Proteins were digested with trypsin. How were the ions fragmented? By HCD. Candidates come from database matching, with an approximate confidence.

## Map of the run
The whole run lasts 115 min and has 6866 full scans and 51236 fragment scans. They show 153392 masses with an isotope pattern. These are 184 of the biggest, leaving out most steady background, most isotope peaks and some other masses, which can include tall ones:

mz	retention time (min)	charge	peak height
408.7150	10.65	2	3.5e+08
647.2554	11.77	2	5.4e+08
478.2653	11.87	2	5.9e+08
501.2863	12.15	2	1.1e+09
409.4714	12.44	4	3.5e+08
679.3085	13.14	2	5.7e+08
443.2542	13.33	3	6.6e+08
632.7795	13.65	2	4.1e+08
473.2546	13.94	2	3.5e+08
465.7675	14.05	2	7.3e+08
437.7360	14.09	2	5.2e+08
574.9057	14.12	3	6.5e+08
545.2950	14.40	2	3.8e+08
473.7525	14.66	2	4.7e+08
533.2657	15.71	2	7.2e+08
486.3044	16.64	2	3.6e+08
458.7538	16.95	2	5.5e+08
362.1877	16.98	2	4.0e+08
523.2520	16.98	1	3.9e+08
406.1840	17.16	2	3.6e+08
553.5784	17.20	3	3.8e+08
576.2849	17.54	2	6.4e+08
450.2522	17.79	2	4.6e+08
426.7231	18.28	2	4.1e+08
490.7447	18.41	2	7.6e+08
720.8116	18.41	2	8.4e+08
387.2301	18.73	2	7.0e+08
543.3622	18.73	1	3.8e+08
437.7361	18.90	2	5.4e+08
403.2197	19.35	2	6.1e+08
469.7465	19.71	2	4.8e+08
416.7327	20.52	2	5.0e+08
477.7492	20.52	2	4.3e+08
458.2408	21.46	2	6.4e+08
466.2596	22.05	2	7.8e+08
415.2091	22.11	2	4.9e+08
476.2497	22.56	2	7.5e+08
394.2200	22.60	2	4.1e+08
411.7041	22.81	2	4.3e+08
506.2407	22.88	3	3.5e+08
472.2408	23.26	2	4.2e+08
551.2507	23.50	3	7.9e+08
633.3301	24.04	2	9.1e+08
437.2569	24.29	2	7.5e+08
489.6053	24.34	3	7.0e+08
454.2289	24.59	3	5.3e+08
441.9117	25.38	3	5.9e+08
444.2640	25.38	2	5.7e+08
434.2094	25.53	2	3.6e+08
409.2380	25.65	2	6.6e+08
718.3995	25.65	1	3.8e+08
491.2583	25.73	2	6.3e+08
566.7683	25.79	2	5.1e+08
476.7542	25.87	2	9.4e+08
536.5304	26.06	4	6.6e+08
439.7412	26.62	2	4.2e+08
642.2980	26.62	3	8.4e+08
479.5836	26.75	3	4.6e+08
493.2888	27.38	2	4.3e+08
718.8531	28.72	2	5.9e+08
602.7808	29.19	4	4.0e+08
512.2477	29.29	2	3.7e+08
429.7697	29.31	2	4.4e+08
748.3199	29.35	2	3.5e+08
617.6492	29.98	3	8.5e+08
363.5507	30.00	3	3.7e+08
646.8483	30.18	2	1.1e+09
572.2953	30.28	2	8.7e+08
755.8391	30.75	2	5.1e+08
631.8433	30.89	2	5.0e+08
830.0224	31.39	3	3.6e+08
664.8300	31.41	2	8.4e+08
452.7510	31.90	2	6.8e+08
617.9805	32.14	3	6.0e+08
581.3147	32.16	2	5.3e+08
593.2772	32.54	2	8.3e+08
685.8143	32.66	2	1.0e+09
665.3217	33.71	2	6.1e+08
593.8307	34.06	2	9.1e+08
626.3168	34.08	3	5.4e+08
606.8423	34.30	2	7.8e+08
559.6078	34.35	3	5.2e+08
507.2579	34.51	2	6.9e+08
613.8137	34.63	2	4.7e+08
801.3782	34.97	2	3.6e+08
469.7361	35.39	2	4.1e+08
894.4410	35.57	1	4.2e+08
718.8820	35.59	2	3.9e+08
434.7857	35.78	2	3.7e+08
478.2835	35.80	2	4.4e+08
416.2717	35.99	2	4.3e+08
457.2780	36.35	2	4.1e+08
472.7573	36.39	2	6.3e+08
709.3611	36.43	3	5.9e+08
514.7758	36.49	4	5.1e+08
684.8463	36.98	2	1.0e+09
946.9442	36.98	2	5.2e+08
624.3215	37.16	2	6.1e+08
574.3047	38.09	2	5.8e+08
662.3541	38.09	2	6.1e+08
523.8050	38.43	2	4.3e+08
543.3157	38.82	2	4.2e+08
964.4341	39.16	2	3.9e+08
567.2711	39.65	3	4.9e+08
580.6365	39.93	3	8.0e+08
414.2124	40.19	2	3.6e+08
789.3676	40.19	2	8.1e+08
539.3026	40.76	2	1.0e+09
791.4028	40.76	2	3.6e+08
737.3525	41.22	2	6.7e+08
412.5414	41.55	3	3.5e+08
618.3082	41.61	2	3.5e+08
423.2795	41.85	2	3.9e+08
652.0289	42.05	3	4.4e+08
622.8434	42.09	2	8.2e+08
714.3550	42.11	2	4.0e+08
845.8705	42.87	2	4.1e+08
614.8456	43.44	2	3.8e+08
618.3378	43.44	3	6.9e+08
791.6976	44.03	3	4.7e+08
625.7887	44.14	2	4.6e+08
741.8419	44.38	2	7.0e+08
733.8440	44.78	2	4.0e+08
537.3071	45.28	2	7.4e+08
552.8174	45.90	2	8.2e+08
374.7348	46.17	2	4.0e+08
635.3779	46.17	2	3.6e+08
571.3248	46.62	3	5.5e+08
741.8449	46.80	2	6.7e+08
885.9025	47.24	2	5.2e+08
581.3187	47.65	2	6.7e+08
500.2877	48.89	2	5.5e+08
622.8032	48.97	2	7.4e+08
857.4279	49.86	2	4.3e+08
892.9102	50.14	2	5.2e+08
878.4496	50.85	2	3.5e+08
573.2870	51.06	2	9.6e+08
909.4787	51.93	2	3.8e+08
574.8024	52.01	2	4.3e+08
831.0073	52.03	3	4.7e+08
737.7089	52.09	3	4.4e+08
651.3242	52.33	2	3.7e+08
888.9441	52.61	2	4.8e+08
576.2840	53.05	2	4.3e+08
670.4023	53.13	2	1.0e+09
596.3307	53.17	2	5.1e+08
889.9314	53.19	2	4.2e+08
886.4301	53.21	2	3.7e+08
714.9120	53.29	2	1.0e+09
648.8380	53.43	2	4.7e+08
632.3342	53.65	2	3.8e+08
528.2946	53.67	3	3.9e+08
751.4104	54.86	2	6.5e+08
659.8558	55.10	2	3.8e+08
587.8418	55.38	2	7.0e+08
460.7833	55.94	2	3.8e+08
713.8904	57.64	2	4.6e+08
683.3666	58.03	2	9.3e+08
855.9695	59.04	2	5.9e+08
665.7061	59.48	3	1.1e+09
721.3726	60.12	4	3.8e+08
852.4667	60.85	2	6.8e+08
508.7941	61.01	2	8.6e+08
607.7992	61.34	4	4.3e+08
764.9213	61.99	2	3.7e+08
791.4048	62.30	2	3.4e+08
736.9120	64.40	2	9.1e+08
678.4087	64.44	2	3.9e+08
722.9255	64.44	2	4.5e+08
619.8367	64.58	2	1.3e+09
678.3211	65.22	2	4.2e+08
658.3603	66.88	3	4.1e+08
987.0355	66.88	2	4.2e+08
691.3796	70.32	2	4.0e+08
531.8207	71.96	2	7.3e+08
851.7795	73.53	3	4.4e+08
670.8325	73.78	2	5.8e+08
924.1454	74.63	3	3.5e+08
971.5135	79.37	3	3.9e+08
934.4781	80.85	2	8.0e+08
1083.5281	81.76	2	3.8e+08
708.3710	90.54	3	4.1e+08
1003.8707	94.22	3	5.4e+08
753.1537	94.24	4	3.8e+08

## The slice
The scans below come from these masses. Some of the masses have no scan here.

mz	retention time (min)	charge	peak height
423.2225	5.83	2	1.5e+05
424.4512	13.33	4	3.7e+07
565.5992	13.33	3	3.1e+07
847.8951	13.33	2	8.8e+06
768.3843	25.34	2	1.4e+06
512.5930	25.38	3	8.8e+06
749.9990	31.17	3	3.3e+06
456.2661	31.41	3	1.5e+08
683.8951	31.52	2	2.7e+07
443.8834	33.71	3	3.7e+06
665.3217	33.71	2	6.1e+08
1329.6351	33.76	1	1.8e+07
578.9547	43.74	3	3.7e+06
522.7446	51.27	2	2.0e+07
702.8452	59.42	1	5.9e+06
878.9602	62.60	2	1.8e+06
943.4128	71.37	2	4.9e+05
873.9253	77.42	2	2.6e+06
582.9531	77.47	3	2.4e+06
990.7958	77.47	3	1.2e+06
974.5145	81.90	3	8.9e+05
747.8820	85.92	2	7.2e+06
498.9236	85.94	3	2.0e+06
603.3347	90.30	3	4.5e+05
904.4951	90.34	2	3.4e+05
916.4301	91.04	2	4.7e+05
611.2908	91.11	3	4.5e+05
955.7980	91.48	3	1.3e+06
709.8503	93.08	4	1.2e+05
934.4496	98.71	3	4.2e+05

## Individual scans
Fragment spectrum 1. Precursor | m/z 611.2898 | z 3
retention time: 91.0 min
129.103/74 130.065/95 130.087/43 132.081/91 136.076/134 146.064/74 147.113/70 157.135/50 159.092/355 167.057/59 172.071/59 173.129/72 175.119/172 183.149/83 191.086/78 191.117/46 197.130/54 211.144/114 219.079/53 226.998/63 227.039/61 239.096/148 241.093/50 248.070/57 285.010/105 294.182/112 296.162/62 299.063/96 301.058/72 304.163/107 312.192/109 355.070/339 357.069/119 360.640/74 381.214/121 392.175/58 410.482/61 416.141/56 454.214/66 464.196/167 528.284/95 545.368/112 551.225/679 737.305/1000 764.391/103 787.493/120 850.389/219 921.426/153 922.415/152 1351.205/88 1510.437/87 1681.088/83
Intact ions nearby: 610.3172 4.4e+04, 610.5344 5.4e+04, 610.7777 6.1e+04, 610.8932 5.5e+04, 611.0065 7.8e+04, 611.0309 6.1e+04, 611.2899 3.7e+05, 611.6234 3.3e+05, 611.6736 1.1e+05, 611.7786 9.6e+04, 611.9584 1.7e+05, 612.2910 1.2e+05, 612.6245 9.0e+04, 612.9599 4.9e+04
Putative peptide: MSPLTSFFAIWSC[Carbamidomethyl]ER (very high, 99%)
Peak labels: 175.119 y1 +R, 304.163 y2 +E, 464.196 y3 +C[Carbamidomethyl], 551.225 y4 +S, 737.305 y5 +W, 850.389 y6 +I, 921.426 y7 +A, 219.079 b2 +MS, 360.640 y5-NH3++, 191.086 a2, 183.149 internal PL-CO, 211.144 internal PL, 248.070 internal SC[Carbamidomethyl], 294.182 internal PLT-H2O, 312.192 internal PLT, 159.092 imm. W

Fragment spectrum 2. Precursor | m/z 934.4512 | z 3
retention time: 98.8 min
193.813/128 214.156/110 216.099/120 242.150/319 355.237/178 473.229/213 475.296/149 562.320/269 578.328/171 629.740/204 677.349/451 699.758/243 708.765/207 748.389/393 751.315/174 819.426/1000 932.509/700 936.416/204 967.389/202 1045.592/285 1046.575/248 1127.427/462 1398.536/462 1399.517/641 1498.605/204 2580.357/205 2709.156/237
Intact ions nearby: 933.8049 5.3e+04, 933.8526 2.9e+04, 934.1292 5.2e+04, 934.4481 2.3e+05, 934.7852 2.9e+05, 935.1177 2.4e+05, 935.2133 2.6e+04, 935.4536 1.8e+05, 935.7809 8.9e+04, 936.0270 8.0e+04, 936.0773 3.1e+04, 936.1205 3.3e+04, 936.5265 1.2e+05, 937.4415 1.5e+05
Putative peptide: LPMMYDTDC[Carbamidomethyl]MASVIQLLAADSQSLK (high, 90%)
Peak labels: 475.296 y4, 562.320 y5 +S, 677.349 y6 +D, 748.389 y7 +A, 819.426 y8 +A, 932.509 y9 +L, 1045.592 y10 +L, 473.229 b4, 751.315 b6 +YD, 967.389 b8 +TD, 1127.427 b9 +C[Carbamidomethyl], 578.328 y11-H2O++, 1398.536 b12-H2O, 214.156 internal IQ-CO, 216.099 internal SQ, 242.150 internal IQ, 355.237 internal IQL

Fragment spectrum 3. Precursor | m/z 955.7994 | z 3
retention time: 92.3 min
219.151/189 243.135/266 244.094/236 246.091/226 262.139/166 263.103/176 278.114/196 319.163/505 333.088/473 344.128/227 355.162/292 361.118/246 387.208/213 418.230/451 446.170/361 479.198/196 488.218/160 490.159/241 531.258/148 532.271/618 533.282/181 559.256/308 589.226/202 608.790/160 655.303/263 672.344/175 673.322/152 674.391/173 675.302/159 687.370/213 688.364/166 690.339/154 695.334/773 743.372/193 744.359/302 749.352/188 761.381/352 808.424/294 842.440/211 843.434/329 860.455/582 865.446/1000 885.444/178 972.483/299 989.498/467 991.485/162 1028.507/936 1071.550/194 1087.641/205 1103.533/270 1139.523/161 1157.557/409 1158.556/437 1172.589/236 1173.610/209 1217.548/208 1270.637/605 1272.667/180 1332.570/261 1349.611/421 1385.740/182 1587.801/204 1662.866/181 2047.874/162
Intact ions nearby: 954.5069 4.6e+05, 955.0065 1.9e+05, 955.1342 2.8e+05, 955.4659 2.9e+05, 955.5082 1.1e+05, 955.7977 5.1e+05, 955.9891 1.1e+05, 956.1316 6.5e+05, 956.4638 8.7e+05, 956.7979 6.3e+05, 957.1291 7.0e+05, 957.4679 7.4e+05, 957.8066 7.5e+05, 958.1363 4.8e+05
Putative peptide: QPLSTYAVENMDFVLEYGLYNVGDK (very high, 99%)
Peak labels: 262.139 y2 +DK, 319.163 y3 +G, 418.230 y4 +V, 532.271 y5 +N, 695.334 y6 +Y, 808.424 y7 +L, 865.446 y8 +G, 1028.507 y9 +Y, 1157.557 y10 +E, 1270.637 y11 +L, 690.339 b6, 761.381 b7 +A, 860.455 b8 +V, 989.498 b9 +E, 1103.533 b10 +N, 1349.611 b12 +MD, 1139.523 y10-H2O, 672.344 b6-H2O, 673.322 b6-NH3, 743.372 b7-H2O, 744.359 b7-NH3, 842.440 b8-H2O, 843.434 b8-NH3, 972.483 b9-NH3, 1217.548 b11-NH3, 1332.570 b12-NH3, 243.135 internal LE, 244.094 internal EN, 246.091 internal NM, 263.103 internal DF, 278.114 internal YN, 361.118 internal NMD, 490.159 internal ENMD, 1158.556 y10 isotope

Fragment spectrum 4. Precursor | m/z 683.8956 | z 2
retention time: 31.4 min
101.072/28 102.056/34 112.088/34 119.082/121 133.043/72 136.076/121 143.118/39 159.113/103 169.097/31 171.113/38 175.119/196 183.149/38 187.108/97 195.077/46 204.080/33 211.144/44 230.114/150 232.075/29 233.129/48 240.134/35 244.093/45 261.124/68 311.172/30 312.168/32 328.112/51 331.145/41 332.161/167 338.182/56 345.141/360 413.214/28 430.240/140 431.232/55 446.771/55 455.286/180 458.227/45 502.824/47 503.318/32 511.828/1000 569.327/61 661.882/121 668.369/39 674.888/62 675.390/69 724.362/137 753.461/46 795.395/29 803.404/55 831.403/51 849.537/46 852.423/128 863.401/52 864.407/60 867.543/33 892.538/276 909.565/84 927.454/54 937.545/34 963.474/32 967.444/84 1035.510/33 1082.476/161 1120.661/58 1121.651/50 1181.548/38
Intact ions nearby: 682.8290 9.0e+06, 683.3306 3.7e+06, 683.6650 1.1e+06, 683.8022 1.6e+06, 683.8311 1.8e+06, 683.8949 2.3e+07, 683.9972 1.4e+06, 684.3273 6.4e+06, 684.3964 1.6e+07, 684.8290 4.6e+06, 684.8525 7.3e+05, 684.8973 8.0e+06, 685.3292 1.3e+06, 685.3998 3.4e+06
Putative peptide: TQDLPLIRPASR (very high, 99%)
Peak labels: 175.119 y1 +R, 430.240 y4 +PAS, 909.565 y8, 455.286 y8++, 511.828 y9++ +L, 230.114 b2 +TQ, 345.141 b3 +D, 458.227 b4 +L, 668.369 b6 +PL, 937.545 b8 +IR, 413.214 y4-NH3, 892.538 y8-NH3, 446.771 y8-NH3++, 502.824 y9-H2O++, 503.318 y9-NH3++, 328.112 b3-NH3, 674.888 parent-H2O++, 169.097 internal PA, 183.149 internal LP-CO, 211.144 internal LP, 244.093 internal QD, 101.072 imm. Q, 112.088 imm. R-NH3, 675.390 parent-H2O++ isotope

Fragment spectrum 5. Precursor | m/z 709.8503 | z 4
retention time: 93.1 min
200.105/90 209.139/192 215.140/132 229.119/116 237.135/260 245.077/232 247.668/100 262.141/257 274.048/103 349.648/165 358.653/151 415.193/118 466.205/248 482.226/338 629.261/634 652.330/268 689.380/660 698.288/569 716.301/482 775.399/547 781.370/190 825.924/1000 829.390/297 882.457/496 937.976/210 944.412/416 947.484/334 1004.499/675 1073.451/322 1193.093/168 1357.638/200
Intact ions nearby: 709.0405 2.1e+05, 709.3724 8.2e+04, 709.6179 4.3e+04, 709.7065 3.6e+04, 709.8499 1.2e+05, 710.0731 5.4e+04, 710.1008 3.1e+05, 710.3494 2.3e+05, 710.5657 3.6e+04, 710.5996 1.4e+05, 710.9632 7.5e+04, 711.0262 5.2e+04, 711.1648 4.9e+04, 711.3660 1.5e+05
Putative peptide: HVDNYSIDELTGDIRDVIEGLGYDK (very high, 99%)
Peak labels: 262.141 y2 +DK, 482.226 y4 +GY, 652.330 y6 +GL, 781.370 y7 +E, 689.380 y12++, 775.399 y14++ +GD, 825.924 y15++ +T, 882.457 y16++ +L, 1004.499 y18++ +DE, 237.135 b2 +HV, 466.205 b4 +DN, 629.261 b5 +Y, 716.301 b6 +S, 358.653 b6++, 829.390 b7 +I, 415.193 b7++, 944.412 b8 +D, 1073.451 b9 +E, 937.976 y17-H2O++, 698.288 b6-H2O, 349.648 b6-H2O++, 209.139 a2, 215.140 internal LT, 229.119 internal ID, 245.077 internal DE

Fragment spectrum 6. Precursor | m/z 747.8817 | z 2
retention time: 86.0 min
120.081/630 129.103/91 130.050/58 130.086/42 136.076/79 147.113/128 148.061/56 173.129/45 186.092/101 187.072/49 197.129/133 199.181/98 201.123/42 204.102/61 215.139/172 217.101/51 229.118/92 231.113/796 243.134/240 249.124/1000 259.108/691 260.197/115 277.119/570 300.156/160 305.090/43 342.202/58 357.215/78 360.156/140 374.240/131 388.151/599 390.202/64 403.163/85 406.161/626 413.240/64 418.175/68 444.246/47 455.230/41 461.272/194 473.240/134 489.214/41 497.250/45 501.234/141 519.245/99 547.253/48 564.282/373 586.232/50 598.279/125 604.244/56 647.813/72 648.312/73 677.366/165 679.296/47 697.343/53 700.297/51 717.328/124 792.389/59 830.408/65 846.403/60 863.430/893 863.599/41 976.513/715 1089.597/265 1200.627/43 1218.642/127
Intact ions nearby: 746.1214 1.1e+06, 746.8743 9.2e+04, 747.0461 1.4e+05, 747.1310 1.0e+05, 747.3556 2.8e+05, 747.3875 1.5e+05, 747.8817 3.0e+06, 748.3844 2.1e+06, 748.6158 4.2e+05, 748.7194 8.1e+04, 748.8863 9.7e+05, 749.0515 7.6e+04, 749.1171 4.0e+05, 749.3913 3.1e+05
Putative peptide: EFEIIDALCSNLK (very high, 99%)
Peak labels: 147.113 y1 +K, 260.197 y2 +L, 374.240 y3 +N, 461.272 y4 +S, 564.282 y5 +C, 677.366 y6 +L, 863.430 y8 +DA, 976.513 y9 +I, 1089.597 y10 +I, 1218.642 y11 +E, 277.119 b2 +EF, 406.161 b3 +E, 519.245 b4 +I, 129.103 y1-H2O, 130.086 y1-NH3, 357.215 y3-NH3, 444.246 y4-NH3, 547.253 y5-NH3, 846.403 y8-NH3, 1200.627 y11-H2O, 259.108 b2-H2O, 388.151 b3-H2O, 501.234 b4-H2O, 249.124 a2, 187.072 internal DA, 201.123 internal ID-CO, 215.139 internal EI-CO, 217.101 internal LC, 229.118 internal ID, 243.134 internal EI, 300.156 internal IDA, 305.090 internal CSN, 342.202 internal IID, 390.202 internal FEI, 403.163 internal DALC, 413.240 internal IIDA, 418.175 internal LCSN, 120.081 imm. F

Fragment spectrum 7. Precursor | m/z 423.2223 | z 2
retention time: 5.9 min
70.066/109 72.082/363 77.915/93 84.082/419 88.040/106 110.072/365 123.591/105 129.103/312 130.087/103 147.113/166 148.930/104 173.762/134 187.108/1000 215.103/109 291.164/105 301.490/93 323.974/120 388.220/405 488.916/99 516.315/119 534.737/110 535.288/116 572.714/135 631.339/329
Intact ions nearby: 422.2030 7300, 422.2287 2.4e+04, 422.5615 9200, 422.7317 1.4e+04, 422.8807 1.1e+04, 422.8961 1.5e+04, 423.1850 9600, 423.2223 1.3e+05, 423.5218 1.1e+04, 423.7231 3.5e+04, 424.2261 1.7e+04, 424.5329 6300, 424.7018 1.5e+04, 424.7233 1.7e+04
Putative peptide: DVDKPGSK (very high, 99%)
Peak labels: 147.113 y1 +K, 291.164 y3 +GS, 388.220 y4 +P, 516.315 y5 +K, 631.339 y6 +D, 215.103 b2 +DV, 129.103 y1-H2O, 130.087 y1-NH3, 88.040 a1, 187.108 a2, 70.066 imm. P, 72.082 imm. V, 84.082 imm. K-NH3

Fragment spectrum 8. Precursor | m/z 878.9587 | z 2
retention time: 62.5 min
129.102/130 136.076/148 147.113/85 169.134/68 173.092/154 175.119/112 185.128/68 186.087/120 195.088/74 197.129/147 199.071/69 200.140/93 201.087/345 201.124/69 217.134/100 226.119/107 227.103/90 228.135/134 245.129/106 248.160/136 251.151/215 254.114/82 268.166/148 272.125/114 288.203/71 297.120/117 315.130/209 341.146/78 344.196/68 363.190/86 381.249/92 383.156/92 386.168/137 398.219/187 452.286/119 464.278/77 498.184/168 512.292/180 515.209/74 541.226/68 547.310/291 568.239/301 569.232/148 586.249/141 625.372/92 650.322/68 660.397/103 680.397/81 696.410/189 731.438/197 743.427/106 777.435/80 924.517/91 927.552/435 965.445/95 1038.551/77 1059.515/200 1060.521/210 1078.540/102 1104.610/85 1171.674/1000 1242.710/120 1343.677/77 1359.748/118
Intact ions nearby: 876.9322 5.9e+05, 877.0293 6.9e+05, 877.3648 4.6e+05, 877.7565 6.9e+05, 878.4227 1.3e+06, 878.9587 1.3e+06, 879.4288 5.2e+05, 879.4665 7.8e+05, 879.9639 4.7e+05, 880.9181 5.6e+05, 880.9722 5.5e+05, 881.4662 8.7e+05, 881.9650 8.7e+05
Putative peptide: EAAENAPFPVAIALDTK (very high, 99%)
Peak labels: 147.113 y1 +K, 248.160 y2 +T, 363.190 y3 +D, 547.310 y5 +AL, 660.397 y6 +I, 731.438 y7 +A, 927.552 y9 +PV, 464.278 y9++, 1171.674 y11 +PF, 1242.710 y12 +A, 201.087 b2 +EA, 272.125 b3 +A, 515.209 b5 +EN, 586.249 b6 +A, 129.102 y1-H2O, 254.114 b3-H2O, 383.156 b4-H2O, 498.184 b5-NH3, 568.239 b6-H2O, 173.092 a2, 169.134 internal PV-CO, 185.128 internal AI, 186.087 internal NA, 197.129 internal PV, 217.134 internal PF-CO, 245.129 internal PF, 268.166 internal PVA, 297.120 internal AEN-H2O, 315.130 internal AEN, 344.196 internal FPV, 381.249 internal PVAI, 386.168 internal AAEN, 452.286 internal PVAIA, 625.372 internal PFPVAI

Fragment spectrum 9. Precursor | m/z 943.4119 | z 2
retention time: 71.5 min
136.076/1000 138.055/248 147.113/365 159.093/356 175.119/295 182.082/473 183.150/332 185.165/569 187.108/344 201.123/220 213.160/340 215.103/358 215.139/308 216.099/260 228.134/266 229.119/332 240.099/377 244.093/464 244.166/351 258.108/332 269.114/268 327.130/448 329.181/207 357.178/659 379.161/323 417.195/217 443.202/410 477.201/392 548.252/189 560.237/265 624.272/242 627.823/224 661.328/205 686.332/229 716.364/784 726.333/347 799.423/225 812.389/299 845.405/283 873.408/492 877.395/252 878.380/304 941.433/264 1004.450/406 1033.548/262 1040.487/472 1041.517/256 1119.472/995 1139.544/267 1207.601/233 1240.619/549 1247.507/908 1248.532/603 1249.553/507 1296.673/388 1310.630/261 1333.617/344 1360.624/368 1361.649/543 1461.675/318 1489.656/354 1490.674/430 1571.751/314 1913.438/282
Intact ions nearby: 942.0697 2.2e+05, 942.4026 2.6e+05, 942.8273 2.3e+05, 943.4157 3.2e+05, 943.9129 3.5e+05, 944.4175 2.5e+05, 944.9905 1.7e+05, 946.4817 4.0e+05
Putative peptide: DGNRPWFMDQIEQSY (very high, 99%)
Peak labels: 182.082 y1 +Y, 269.114 y2 +S, 443.202 b4, 726.333 b6 +PW, 873.408 b7 +F, 1004.450 b8 +M, 1119.472 b9 +D, 560.237 b9++, 1247.507 b10 +Q, 624.272 b10++, 1360.624 b11 +I, 1489.656 b12 +E, 379.161 y3-H2O, 877.395 y14-NH3++, 845.405 a7, 357.178 internal DQI, 136.076 imm. Y, 159.093 imm. W

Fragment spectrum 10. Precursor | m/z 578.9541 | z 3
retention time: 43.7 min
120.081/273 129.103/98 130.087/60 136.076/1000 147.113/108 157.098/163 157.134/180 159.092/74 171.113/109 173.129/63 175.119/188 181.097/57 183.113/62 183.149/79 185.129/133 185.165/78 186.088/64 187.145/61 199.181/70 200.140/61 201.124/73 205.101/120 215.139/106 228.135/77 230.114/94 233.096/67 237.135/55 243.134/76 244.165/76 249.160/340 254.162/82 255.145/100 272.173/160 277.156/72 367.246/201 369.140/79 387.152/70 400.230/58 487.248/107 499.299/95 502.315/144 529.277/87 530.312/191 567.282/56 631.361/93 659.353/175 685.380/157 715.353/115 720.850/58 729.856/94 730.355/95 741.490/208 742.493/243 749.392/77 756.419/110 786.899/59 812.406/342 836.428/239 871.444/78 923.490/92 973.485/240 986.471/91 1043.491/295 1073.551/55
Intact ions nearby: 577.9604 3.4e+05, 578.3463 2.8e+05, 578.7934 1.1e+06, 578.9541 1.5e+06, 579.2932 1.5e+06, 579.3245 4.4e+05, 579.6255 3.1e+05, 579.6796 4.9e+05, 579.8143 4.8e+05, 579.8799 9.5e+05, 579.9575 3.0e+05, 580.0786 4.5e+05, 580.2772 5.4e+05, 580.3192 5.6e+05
Putative peptide: YLEEQVHSINEFAR (high, 90%)
Peak labels: 175.119 y1 +R, 749.392 y6, 836.428 y7 +S, 973.485 y8 +H, 487.248 y8++, 729.856 y12++, 277.156 b2 +YL, 986.471 b8, 720.850 y12-H2O++, 249.160 a2, 369.140 internal EEQ-H2O, 387.152 internal EEQ, 120.081 imm. F, 136.076 imm. Y, 730.355 y12++ isotope

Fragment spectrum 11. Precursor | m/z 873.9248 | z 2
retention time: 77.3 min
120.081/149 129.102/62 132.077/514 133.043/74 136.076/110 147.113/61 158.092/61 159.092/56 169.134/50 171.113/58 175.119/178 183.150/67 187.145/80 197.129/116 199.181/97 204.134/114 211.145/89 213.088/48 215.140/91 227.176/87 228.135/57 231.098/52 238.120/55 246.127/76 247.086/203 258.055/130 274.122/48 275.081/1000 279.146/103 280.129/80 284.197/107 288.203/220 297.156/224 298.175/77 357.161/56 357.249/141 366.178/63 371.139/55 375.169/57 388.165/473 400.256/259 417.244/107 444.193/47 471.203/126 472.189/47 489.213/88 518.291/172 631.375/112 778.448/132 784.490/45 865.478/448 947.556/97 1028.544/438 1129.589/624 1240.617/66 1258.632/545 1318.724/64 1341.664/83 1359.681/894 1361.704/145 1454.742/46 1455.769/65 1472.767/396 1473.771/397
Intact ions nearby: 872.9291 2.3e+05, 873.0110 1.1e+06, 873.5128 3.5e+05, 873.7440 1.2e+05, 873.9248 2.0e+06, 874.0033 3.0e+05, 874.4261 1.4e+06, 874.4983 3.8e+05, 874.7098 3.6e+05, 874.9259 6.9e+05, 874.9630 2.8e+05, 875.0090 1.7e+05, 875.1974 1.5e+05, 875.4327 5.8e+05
Putative peptide: NC[Carbamidomethyl]LTETYSFLTELR (very high, 99%)
Peak labels: 175.119 y1 +R, 288.203 y2 +L, 417.244 y3 +E, 518.291 y4 +T, 631.375 y5 +L, 778.448 y6 +F, 865.478 y7 +S, 1028.544 y8 +Y, 1129.589 y9 +T, 1258.632 y10 +E, 1359.681 y11 +T, 1472.767 y12 +L, 275.081 b2 +NC[Carbamidomethyl], 388.165 b3 +L, 489.213 b4 +T, 158.092 y1-NH3, 1240.617 y10-H2O, 1341.664 y11-H2O, 1454.742 y12-H2O, 258.055 b2-NH3, 371.139 b3-NH3, 471.203 b4-H2O, 472.189 b4-NH3, 247.086 a2, 213.088 internal TE-H2O, 231.098 internal TE, 246.127 internal C[Carbamidomethyl]L-CO, 274.122 internal C[Carbamidomethyl]L, 357.161 internal C[Carbamidomethyl]LT-H2O, 375.169 internal C[Carbamidomethyl]LT, 120.081 imm. F, 133.043 imm. C(cam), 136.076 imm. Y, 1473.771 y12 isotope
Probably mixed in: ITTLEEIYLNSLPIK [z=2] - 147.113 y1, 215.140 b2, 357.249 y3, 784.490 y7, 947.556 y8, 1318.724 y11

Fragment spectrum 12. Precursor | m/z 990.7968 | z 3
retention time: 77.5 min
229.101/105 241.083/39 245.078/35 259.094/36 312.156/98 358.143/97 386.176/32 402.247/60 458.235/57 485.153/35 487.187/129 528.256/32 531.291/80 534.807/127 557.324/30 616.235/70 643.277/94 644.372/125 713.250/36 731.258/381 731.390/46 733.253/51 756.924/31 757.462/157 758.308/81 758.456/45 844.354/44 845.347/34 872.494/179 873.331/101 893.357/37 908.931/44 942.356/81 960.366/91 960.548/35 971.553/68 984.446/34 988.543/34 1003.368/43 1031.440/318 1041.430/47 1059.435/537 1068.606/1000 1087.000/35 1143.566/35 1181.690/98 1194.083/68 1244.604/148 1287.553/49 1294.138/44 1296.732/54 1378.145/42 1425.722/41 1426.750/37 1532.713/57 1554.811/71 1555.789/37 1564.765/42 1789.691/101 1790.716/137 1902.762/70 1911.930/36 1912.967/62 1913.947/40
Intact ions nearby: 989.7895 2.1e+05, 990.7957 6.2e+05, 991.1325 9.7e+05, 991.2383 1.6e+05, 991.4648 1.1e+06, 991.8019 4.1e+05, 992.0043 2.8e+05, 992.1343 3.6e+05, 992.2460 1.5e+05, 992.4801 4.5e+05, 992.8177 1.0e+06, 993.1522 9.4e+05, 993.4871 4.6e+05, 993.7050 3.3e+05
Putative peptide: GRGDAADDDSVPMEEEDIPVDILENIR (very high, 99%)
Peak labels: 402.247 y3 +NIR, 531.291 y4 +E, 644.372 y5 +L, 757.462 y6 +I, 872.494 y7 +D, 971.553 y8 +V, 1068.606 y9 +P, 534.807 y9++, 1181.690 y10 +I, 1296.732 y11 +D, 1554.811 y13 +EE, 1911.930 y16 +PME, 386.176 b4, 528.256 b6 +AA, 643.277 b7 +D, 758.308 b8 +D, 873.331 b9 +D, 960.366 b10 +S, 1059.435 b11 +V, 1287.553 b13 +PM, 1789.691 b17, 1902.762 b18 +I, 942.356 b10-H2O, 1041.430 b11-H2O, 1031.440 a11, 229.101 internal PM, 241.083 internal EE-H2O, 245.078 internal ED, 259.094 internal EE, 312.156 internal PVD, 358.143 internal PME, 487.187 internal PMEE, 731.258 internal PMEEED

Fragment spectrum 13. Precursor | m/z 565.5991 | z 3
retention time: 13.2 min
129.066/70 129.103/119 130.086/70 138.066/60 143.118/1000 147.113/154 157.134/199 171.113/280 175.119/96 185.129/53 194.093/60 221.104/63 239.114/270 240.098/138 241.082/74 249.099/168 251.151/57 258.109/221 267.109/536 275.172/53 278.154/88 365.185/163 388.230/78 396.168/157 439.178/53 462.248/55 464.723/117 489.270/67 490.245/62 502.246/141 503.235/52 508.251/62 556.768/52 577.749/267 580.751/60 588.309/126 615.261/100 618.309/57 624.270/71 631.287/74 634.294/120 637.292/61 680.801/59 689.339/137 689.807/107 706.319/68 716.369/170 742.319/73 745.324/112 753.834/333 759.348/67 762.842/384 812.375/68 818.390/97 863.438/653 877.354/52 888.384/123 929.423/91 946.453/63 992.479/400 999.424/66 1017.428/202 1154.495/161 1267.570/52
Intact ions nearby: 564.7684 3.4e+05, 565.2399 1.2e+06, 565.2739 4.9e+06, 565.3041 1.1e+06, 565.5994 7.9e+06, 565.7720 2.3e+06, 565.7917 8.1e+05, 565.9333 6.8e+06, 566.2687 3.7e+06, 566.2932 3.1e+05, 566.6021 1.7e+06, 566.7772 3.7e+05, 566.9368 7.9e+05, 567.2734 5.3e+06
Putative peptide: AVEQLHEEQEHSMK (very high, 99%)
Peak labels: 147.113 y1 +K, 278.154 y2 +M, 365.185 y3 +S, 502.246 y4 +H, 631.287 y5 +E, 759.348 y6 +Q, 888.384 y7 +E, 1017.428 y8 +E, 1154.495 y9 +H, 577.749 y9++, 1267.570 y10 +L, 634.294 y10++, 762.842 y12++ +EQ, 812.375 y13++ +V, 171.113 b2 +AV, 129.103 y1-H2O, 130.086 y1-NH3, 742.319 y6-NH3, 999.424 y8-H2O, 689.807 y11-NH3++, 753.834 y12-H2O++, 143.118 a2, 240.098 internal EQ-H2O, 251.151 internal LH, 258.109 internal EQ, 508.251 internal EQLH
Probably mixed in: HEFQAEVNR [z=2] - 175.119 y1, 267.109 b2, 388.230 y3, 588.309 y5, 716.369 y6, 863.438 y7, 992.479 y8

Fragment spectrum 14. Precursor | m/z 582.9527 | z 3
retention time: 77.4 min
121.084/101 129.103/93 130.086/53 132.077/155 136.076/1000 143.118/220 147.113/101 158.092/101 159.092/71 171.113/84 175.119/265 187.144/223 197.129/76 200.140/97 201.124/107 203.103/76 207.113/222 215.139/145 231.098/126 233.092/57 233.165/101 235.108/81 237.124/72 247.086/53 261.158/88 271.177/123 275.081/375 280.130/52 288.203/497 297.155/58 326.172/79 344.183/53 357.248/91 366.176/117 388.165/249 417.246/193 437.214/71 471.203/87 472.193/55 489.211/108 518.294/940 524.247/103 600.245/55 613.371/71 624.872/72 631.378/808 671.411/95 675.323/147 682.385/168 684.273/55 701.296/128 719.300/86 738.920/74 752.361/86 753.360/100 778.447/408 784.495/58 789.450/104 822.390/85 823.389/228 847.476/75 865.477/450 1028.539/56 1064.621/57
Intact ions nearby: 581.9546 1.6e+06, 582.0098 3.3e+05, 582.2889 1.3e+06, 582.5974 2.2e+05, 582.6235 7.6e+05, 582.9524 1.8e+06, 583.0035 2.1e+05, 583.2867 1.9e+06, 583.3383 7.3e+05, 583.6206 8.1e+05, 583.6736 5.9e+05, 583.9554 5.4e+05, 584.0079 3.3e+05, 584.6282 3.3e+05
Same neutral mass as scan 11, in a different charge state and at about the same time. The peaks in common include scan 11's y1, y2, y3, y4, y5, y6, y7 and y8.
Putative peptide: NC[Carbamidomethyl]LTETYSFLTELR (very high, 99%)
Peak labels: 175.119 y1 +R, 288.203 y2 +L, 417.246 y3 +E, 518.294 y4 +T, 631.378 y5 +L, 778.447 y6 +F, 865.477 y7 +S, 1028.539 y8 +Y, 275.081 b2 +NC[Carbamidomethyl], 388.165 b3 +L, 489.211 b4 +T, 719.300 b6 +ET, 158.092 y1-NH3, 271.177 y2-NH3, 613.371 y5-H2O, 471.203 b4-H2O, 600.245 b5-H2O, 701.296 b6-H2O, 247.086 a2, 187.144 internal LT-CO, 197.129 internal LT-H2O, 203.103 internal TE-CO, 207.113 internal SF-CO, 215.139 internal LT, 231.098 internal TE, 233.165 internal FL-CO, 235.108 internal SF, 261.158 internal FL, 326.172 internal LTE-H2O, 344.183 internal LTE, 136.076 imm. Y
Probably mixed in: DLHASLDAVFGGNWNK [z=3] - 147.113 y1, 366.176 b3, 437.214 b4, 524.247 b5, 675.323 y6, 752.361 b7, 822.390 y7, 823.389 b8

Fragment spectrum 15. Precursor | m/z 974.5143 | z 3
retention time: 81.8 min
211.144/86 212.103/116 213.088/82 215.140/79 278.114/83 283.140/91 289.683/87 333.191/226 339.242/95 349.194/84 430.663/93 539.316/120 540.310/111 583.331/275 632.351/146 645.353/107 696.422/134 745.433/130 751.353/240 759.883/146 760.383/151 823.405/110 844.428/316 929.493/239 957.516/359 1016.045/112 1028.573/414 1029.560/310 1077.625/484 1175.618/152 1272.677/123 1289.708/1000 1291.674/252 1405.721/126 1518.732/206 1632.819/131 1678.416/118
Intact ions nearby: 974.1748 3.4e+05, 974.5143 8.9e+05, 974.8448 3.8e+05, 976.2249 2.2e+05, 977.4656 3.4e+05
Putative peptide: KPIFWQEVFDNNIPDPNAVIHIWK via the M+1 peak (high, 90%)
Peak labels: 333.191 y2 +WK, 583.331 y4 +HI, 696.422 y5 +I, 1077.625 y9, 539.316 y9++, 1289.708 y11 +PD, 645.353 y11++, 339.242 b3 +KPI, 929.493 b7, 1028.573 b8 +V, 1175.618 b9 +F, 1518.732 b12 +DNN, 759.883 b12++, 1272.677 y11-NH3, 751.353 b12-NH3++, 211.144 internal PI, 212.103 internal PN, 213.088 internal PD, 283.140 internal PNA, 632.351 internal PNAVIH, 760.383 b12++ isotope

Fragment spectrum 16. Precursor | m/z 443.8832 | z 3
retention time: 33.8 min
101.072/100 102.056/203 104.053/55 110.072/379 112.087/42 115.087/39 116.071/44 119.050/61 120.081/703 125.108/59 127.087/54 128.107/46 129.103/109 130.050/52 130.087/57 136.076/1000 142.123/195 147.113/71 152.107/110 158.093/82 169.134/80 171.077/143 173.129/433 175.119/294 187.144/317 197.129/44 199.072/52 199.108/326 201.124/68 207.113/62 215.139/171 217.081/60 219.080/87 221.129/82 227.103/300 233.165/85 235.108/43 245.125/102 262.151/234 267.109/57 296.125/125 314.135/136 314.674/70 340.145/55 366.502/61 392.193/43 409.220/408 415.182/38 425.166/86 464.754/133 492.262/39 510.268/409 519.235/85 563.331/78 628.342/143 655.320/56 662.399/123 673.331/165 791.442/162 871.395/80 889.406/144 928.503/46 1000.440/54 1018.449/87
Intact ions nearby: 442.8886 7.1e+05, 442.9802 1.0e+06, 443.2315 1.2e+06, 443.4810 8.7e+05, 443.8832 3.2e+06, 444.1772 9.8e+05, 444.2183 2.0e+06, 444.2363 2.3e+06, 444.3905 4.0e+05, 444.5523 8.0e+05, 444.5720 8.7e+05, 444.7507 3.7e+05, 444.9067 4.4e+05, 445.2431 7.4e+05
Putative peptide: LTPESEYTFSR (very high, 99%)
Peak labels: 175.119 y1 +R, 262.151 y2 +S, 409.220 y3 +F, 510.268 y4 +T, 673.331 y5 +Y, 889.406 y7 +SE, 1018.449 y8 +E, 215.139 b2 +LT, 158.093 y1-NH3, 245.125 y2-NH3, 392.193 y3-NH3, 492.262 y4-H2O, 655.320 y5-H2O, 871.395 y7-H2O, 1000.440 y8-H2O, 197.129 b2-H2O, 187.144 a2, 199.072 internal ES-H2O, 199.108 internal TP, 207.113 internal FS-CO, 217.081 internal ES, 227.103 internal PE, 235.108 internal FS, 296.125 internal PES-H2O, 314.135 internal PES, 415.182 internal TPES, 102.056 imm. E, 112.087 imm. R-NH3, 120.081 imm. F, 136.076 imm. Y
Probably mixed in: TVAMHEVFLQR [z=3] - 201.124 b2, 563.331 y4, 662.399 y5, 791.442 y6, 928.503 y7

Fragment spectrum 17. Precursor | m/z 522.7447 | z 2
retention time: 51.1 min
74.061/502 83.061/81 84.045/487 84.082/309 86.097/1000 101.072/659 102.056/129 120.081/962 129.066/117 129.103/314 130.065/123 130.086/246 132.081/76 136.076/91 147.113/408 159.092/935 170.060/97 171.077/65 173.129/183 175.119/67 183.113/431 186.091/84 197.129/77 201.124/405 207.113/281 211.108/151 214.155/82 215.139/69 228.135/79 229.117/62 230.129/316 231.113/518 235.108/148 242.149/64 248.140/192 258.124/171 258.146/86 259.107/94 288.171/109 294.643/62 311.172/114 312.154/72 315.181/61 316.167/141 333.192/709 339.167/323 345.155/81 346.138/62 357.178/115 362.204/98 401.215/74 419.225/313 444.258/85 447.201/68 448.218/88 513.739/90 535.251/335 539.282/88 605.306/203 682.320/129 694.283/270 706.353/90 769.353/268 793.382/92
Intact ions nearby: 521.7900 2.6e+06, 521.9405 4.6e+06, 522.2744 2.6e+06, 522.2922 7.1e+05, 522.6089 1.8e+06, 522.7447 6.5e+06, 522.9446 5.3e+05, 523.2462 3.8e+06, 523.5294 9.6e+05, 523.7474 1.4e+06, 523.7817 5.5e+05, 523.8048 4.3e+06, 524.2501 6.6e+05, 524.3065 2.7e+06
Putative peptide: QFSFSDWK (very high, 99%)
Peak labels: 147.113 y1 +K, 333.192 y2 +W, 448.218 y3 +D, 535.251 y4 +S, 682.320 y5 +F, 769.353 y6 +S, 129.103 y1-H2O, 130.086 y1-NH3, 315.181 y2-H2O, 316.167 y2-NH3, 258.124 b2-H2O, 259.107 b2-NH3, 345.155 b3-H2O, 346.138 b3-NH3, 694.283 b6-H2O, 101.072 a1, 248.140 a2, 513.739 parent-H2O++, 207.113 internal FS-CO, 235.108 internal FS, 84.045 imm. Q-NH3, 84.082 imm. K-NH3, 120.081 imm. F, 159.092 imm. W
Probably mixed in: EVQLSLTSTWGSQK [z=3] - 229.117 b2, 357.178 b3, 362.204 y3, 419.225 y4, 605.306 y5, 706.353 y6, 793.382 y7

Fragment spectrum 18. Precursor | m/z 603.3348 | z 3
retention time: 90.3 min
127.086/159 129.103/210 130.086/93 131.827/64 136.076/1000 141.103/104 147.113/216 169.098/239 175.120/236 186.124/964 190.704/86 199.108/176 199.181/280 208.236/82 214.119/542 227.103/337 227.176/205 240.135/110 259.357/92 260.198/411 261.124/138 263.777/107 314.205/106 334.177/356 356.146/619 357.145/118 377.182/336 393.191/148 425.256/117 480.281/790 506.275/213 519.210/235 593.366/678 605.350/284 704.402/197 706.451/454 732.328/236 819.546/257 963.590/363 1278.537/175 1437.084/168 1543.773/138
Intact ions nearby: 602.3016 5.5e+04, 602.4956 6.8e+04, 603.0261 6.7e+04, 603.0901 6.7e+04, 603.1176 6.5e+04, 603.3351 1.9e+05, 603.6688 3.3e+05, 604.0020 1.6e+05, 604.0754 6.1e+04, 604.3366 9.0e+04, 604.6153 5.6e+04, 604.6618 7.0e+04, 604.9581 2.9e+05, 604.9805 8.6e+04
Putative peptide: NVYPEEIGSLIIGYLK (very high, 99%)
Peak labels: 147.113 y1 +K, 260.198 y2 +L, 480.281 y4 +GY, 593.366 y5 +I, 706.451 y6 +I, 963.590 y9 +GSL, 214.119 b2 +NV, 377.182 b3 +Y, 732.328 b6 +PEE, 129.103 y1-H2O, 130.086 y1-NH3, 186.124 a2, 199.108 internal PE-CO, 199.181 internal LI-CO, 227.103 internal PE, 227.176 internal LI, 261.124 internal YP, 334.177 internal IGY, 356.146 internal PEE, 519.210 internal YPEE, 136.076 imm. Y

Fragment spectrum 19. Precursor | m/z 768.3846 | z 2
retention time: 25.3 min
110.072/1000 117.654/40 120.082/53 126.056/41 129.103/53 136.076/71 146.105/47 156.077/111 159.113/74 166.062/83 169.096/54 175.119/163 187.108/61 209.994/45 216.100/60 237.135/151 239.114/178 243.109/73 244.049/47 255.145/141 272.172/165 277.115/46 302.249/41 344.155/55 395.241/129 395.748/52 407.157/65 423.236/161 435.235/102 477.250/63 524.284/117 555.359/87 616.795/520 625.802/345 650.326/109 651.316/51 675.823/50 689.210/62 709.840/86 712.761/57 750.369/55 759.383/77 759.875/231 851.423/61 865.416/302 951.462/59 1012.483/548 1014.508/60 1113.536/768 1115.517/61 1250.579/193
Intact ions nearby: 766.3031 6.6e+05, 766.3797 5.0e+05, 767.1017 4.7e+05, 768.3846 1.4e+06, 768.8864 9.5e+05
Putative peptide: VSVHTFSQSQYPR (very high, 99%)
Peak labels: 175.119 y1 +R, 272.172 y2 +P, 435.235 y3 +Y, 650.326 y5 +SQ, 865.416 y7 +SQ, 1012.483 y8 +F, 1113.536 y9 +T, 1250.579 y10 +H, 625.802 y10++, 187.108 b2 +VS, 423.236 b4 +VH, 524.284 b5 +T, 255.145 y2-NH3, 616.795 y10-H2O++, 709.840 y12-H2O++, 169.096 b2-H2O, 159.113 a2, 395.241 a4, 759.383 parent-H2O++, 759.875 parent-NH3++, 216.100 internal SQ, 237.135 internal VH, 239.114 internal HT, 344.155 internal QSQ, 110.072 imm. H, 120.082 imm. F, 136.076 imm. Y

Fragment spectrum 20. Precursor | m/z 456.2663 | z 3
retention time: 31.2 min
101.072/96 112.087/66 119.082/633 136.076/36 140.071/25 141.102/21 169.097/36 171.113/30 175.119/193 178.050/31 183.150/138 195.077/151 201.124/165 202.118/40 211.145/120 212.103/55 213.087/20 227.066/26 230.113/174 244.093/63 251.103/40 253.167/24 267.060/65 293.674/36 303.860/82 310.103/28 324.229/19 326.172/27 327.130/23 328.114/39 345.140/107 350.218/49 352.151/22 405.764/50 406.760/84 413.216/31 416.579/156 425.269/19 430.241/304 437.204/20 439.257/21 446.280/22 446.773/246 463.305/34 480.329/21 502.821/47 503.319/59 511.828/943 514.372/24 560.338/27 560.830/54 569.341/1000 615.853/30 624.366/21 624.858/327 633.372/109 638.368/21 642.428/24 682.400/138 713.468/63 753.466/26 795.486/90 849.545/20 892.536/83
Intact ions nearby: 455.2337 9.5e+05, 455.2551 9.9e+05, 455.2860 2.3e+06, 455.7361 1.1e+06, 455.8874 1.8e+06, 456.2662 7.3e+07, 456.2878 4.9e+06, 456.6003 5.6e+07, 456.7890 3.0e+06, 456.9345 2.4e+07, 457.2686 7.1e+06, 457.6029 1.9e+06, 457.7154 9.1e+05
The same neutral mass as scan 4, in a different charge state and at about the same time. Shared peaks include that scan's b2, b3, y1, y4 and y9++.
Putative peptide: TQDLPLIRPASR (very high, 99%)
Peak labels: 175.119 y1 +R, 430.241 y4 +PAS, 293.674 y5++ +R, 350.218 y6++ +I, 406.760 y7++ +L, 511.828 y9++ +LP, 569.341 y10++ +D, 633.372 y11++ +Q, 230.113 b2 +TQ, 345.140 b3 +D, 413.216 y4-NH3, 682.400 y6-NH3, 795.486 y7-NH3, 892.536 y8-NH3, 446.280 y8-H2O++, 446.773 y8-NH3++, 502.821 y9-H2O++, 503.319 y9-NH3++, 560.338 y10-H2O++, 560.830 y10-NH3++, 624.366 y11-H2O++, 624.858 y11-NH3++, 212.103 b2-H2O, 213.087 b2-NH3, 327.130 b3-H2O, 328.114 b3-NH3, 202.118 a2, 141.102 internal PA-CO, 169.097 internal PA, 183.150 internal LP-CO, 211.145 internal LP, 244.093 internal QD, 324.229 internal LPL, 326.172 internal DLP, 439.257 internal DLPL, 480.329 internal PLIR, 101.072 imm. Q, 112.087 imm. R-NH3

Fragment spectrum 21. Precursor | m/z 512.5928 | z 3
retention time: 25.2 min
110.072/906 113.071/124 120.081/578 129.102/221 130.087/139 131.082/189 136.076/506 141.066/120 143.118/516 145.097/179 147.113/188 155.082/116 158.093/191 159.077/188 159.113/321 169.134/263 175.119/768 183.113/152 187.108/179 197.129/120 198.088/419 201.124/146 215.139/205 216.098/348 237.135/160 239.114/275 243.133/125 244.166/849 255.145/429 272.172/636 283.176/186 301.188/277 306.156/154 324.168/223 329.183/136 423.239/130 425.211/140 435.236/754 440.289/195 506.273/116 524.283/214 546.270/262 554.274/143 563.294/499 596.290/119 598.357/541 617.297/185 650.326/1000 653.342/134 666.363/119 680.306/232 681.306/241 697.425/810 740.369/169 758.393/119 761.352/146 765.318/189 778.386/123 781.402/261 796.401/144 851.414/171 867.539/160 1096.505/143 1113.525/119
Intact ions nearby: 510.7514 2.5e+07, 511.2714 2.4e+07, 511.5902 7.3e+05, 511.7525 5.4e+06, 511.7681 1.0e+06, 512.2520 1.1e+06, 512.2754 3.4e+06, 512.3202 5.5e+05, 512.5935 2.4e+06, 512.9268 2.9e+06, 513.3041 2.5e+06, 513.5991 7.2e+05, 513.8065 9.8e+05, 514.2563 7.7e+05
Same neutral mass as scan 19, at another charge and at about the same time. The peaks in common include scan 19's b2, b4, b5, y1, y2, y3, y5 and y9.
Putative peptide: VSVHTFSQSQYPR (high, 95%)
Peak labels: 175.119 y1 +R, 272.172 y2 +P, 435.236 y3 +Y, 563.294 y4 +Q, 650.326 y5 +S, 778.386 y6 +Q, 1113.525 y9 +TFS, 187.108 b2 +VS, 423.239 b4 +VH, 524.283 b5 +T, 158.093 y1-NH3, 255.145 y2-NH3, 546.270 y4-NH3, 761.352 y6-NH3, 1096.505 y9-NH3, 506.273 b5-H2O, 653.342 b6-H2O, 740.369 b7-H2O, 159.113 a2, 237.135 internal VH, 239.114 internal HT, 306.156 internal SVH-H2O, 324.168 internal SVH, 110.072 imm. H, 120.081 imm. F, 136.076 imm. Y
Probably mixed in: GTGIVSAPVPK [z=2] - 147.113 y1, 159.077 b2, 216.098 b3, 244.166 y2, 329.183 b4, 440.289 y4, 598.357 y6, 697.425 y7

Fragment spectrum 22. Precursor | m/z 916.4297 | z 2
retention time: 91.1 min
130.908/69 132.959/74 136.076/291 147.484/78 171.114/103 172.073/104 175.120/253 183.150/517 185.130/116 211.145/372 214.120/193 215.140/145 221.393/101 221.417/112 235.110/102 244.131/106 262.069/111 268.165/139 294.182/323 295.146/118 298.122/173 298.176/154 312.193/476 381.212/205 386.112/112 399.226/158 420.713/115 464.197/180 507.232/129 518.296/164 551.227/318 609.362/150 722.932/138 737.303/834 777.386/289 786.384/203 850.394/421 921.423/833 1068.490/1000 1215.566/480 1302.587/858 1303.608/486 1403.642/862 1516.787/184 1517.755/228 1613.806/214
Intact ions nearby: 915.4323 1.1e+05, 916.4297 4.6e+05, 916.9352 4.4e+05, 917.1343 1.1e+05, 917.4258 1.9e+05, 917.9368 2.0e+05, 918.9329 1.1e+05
The same neutral mass as scan 1, at another charge and at about the same time. Recurring here: that scan's y1, y3, y4, y5, y6 and y7.
Putative peptide: MSPLTSFFAIWSC[Carbamidomethyl]ER (very high, 99%)
Peak labels: 175.120 y1 +R, 464.197 y3 +C[Carbamidomethyl]E, 551.227 y4 +S, 737.303 y5 +W, 850.394 y6 +I, 921.423 y7 +A, 1068.490 y8 +F, 1215.566 y9 +F, 1302.587 y10 +S, 1403.642 y11 +T, 1613.806 y13 +PL, 298.122 b3-H2O, 183.150 internal PL-CO, 185.130 internal AI, 211.145 internal PL, 215.140 internal LT, 235.110 internal SF, 294.182 internal PLT-H2O, 295.146 internal FF, 298.176 internal SPL, 312.193 internal PLT, 399.226 internal SPLT

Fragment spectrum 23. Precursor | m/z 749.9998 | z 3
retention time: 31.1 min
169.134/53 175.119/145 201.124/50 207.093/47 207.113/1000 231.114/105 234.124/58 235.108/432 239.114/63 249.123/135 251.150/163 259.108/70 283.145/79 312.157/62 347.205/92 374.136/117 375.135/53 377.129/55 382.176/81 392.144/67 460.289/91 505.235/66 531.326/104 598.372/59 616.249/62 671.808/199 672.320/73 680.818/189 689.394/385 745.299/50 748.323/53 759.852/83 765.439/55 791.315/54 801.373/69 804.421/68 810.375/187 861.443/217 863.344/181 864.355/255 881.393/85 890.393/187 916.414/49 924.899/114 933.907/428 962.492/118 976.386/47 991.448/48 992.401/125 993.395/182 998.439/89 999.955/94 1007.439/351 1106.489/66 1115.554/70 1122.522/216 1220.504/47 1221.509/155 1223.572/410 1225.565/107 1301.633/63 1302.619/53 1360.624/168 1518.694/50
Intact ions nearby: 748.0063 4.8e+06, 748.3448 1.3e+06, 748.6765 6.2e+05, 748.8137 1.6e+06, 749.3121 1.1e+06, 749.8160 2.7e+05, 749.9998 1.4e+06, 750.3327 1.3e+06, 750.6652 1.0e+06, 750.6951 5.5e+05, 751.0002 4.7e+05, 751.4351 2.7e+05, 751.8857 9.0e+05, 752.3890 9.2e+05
Putative peptide: AYFSC[Carbamidomethyl]TSAHTC[Carbamidomethyl]TGDGTALTAR (very high, 99%)
Peak labels: 175.119 y1 +R, 347.205 y3 +TA, 460.289 y4 +L, 531.326 y5 +A, 689.394 y7 +GT, 804.421 y8 +D, 861.443 y9 +G, 962.492 y10 +T, 1122.522 y11 +C[Carbamidomethyl], 1223.572 y12 +T, 1360.624 y13 +H, 680.818 y13++, 1518.694 y15 +SA, 759.852 y15++, 810.375 y16++ +T, 890.393 y17++ +C[Carbamidomethyl], 933.907 y18++ +S, 1007.439 y19++ +F, 235.108 b2 +AY, 382.176 b3 +F, 671.808 y13-H2O++, 801.373 y16-H2O++, 881.393 y17-H2O++, 924.899 y18-H2O++, 998.439 y19-H2O++, 207.113 a2, 239.114 internal HT

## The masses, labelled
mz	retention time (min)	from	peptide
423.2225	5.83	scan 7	DVDKPGSK
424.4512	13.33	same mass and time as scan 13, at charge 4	AVEQLHEEQEHSMK
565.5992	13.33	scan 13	AVEQLHEEQEHSMK
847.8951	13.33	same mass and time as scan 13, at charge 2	AVEQLHEEQEHSMK
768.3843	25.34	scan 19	VSVHTFSQSQYPR
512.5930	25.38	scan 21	VSVHTFSQSQYPR
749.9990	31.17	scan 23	AYFSC[Carbamidomethyl]TSAHTC[Carbamidomethyl]TGDGTALTAR
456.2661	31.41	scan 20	TQDLPLIRPASR
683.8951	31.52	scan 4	TQDLPLIRPASR
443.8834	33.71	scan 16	LTPESEYTFSR
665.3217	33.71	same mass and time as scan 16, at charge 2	LTPESEYTFSR
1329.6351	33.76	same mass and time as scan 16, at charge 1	LTPESEYTFSR
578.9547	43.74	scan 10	YLEEQVHSINEFAR
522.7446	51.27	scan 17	QFSFSDWK
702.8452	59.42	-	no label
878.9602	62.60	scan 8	EAAENAPFPVAIALDTK
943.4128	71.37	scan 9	DGNRPWFMDQIEQSY
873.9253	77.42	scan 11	NC[Carbamidomethyl]LTETYSFLTELR
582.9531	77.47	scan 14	NC[Carbamidomethyl]LTETYSFLTELR
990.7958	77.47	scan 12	GRGDAADDDSVPMEEEDIPVDILENIR
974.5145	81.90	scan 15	KPIFWQEVFDNNIPDPNAVIHIWK via the M+1 peak
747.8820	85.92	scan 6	EFEIIDALCSNLK
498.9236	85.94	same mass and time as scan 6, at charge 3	EFEIIDALCSNLK
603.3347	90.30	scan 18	NVYPEEIGSLIIGYLK
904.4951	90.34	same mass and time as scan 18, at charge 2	NVYPEEIGSLIIGYLK
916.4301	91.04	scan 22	MSPLTSFFAIWSC[Carbamidomethyl]ER
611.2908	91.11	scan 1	MSPLTSFFAIWSC[Carbamidomethyl]ER
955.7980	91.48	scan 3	QPLSTYAVENMDFVLEYGLYNVGDK
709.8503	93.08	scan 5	HVDNYSIDELTGDIRDVIEGLGYDK
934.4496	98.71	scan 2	LPMMYDTDC[Carbamidomethyl]MASVIQLLAADSQSLK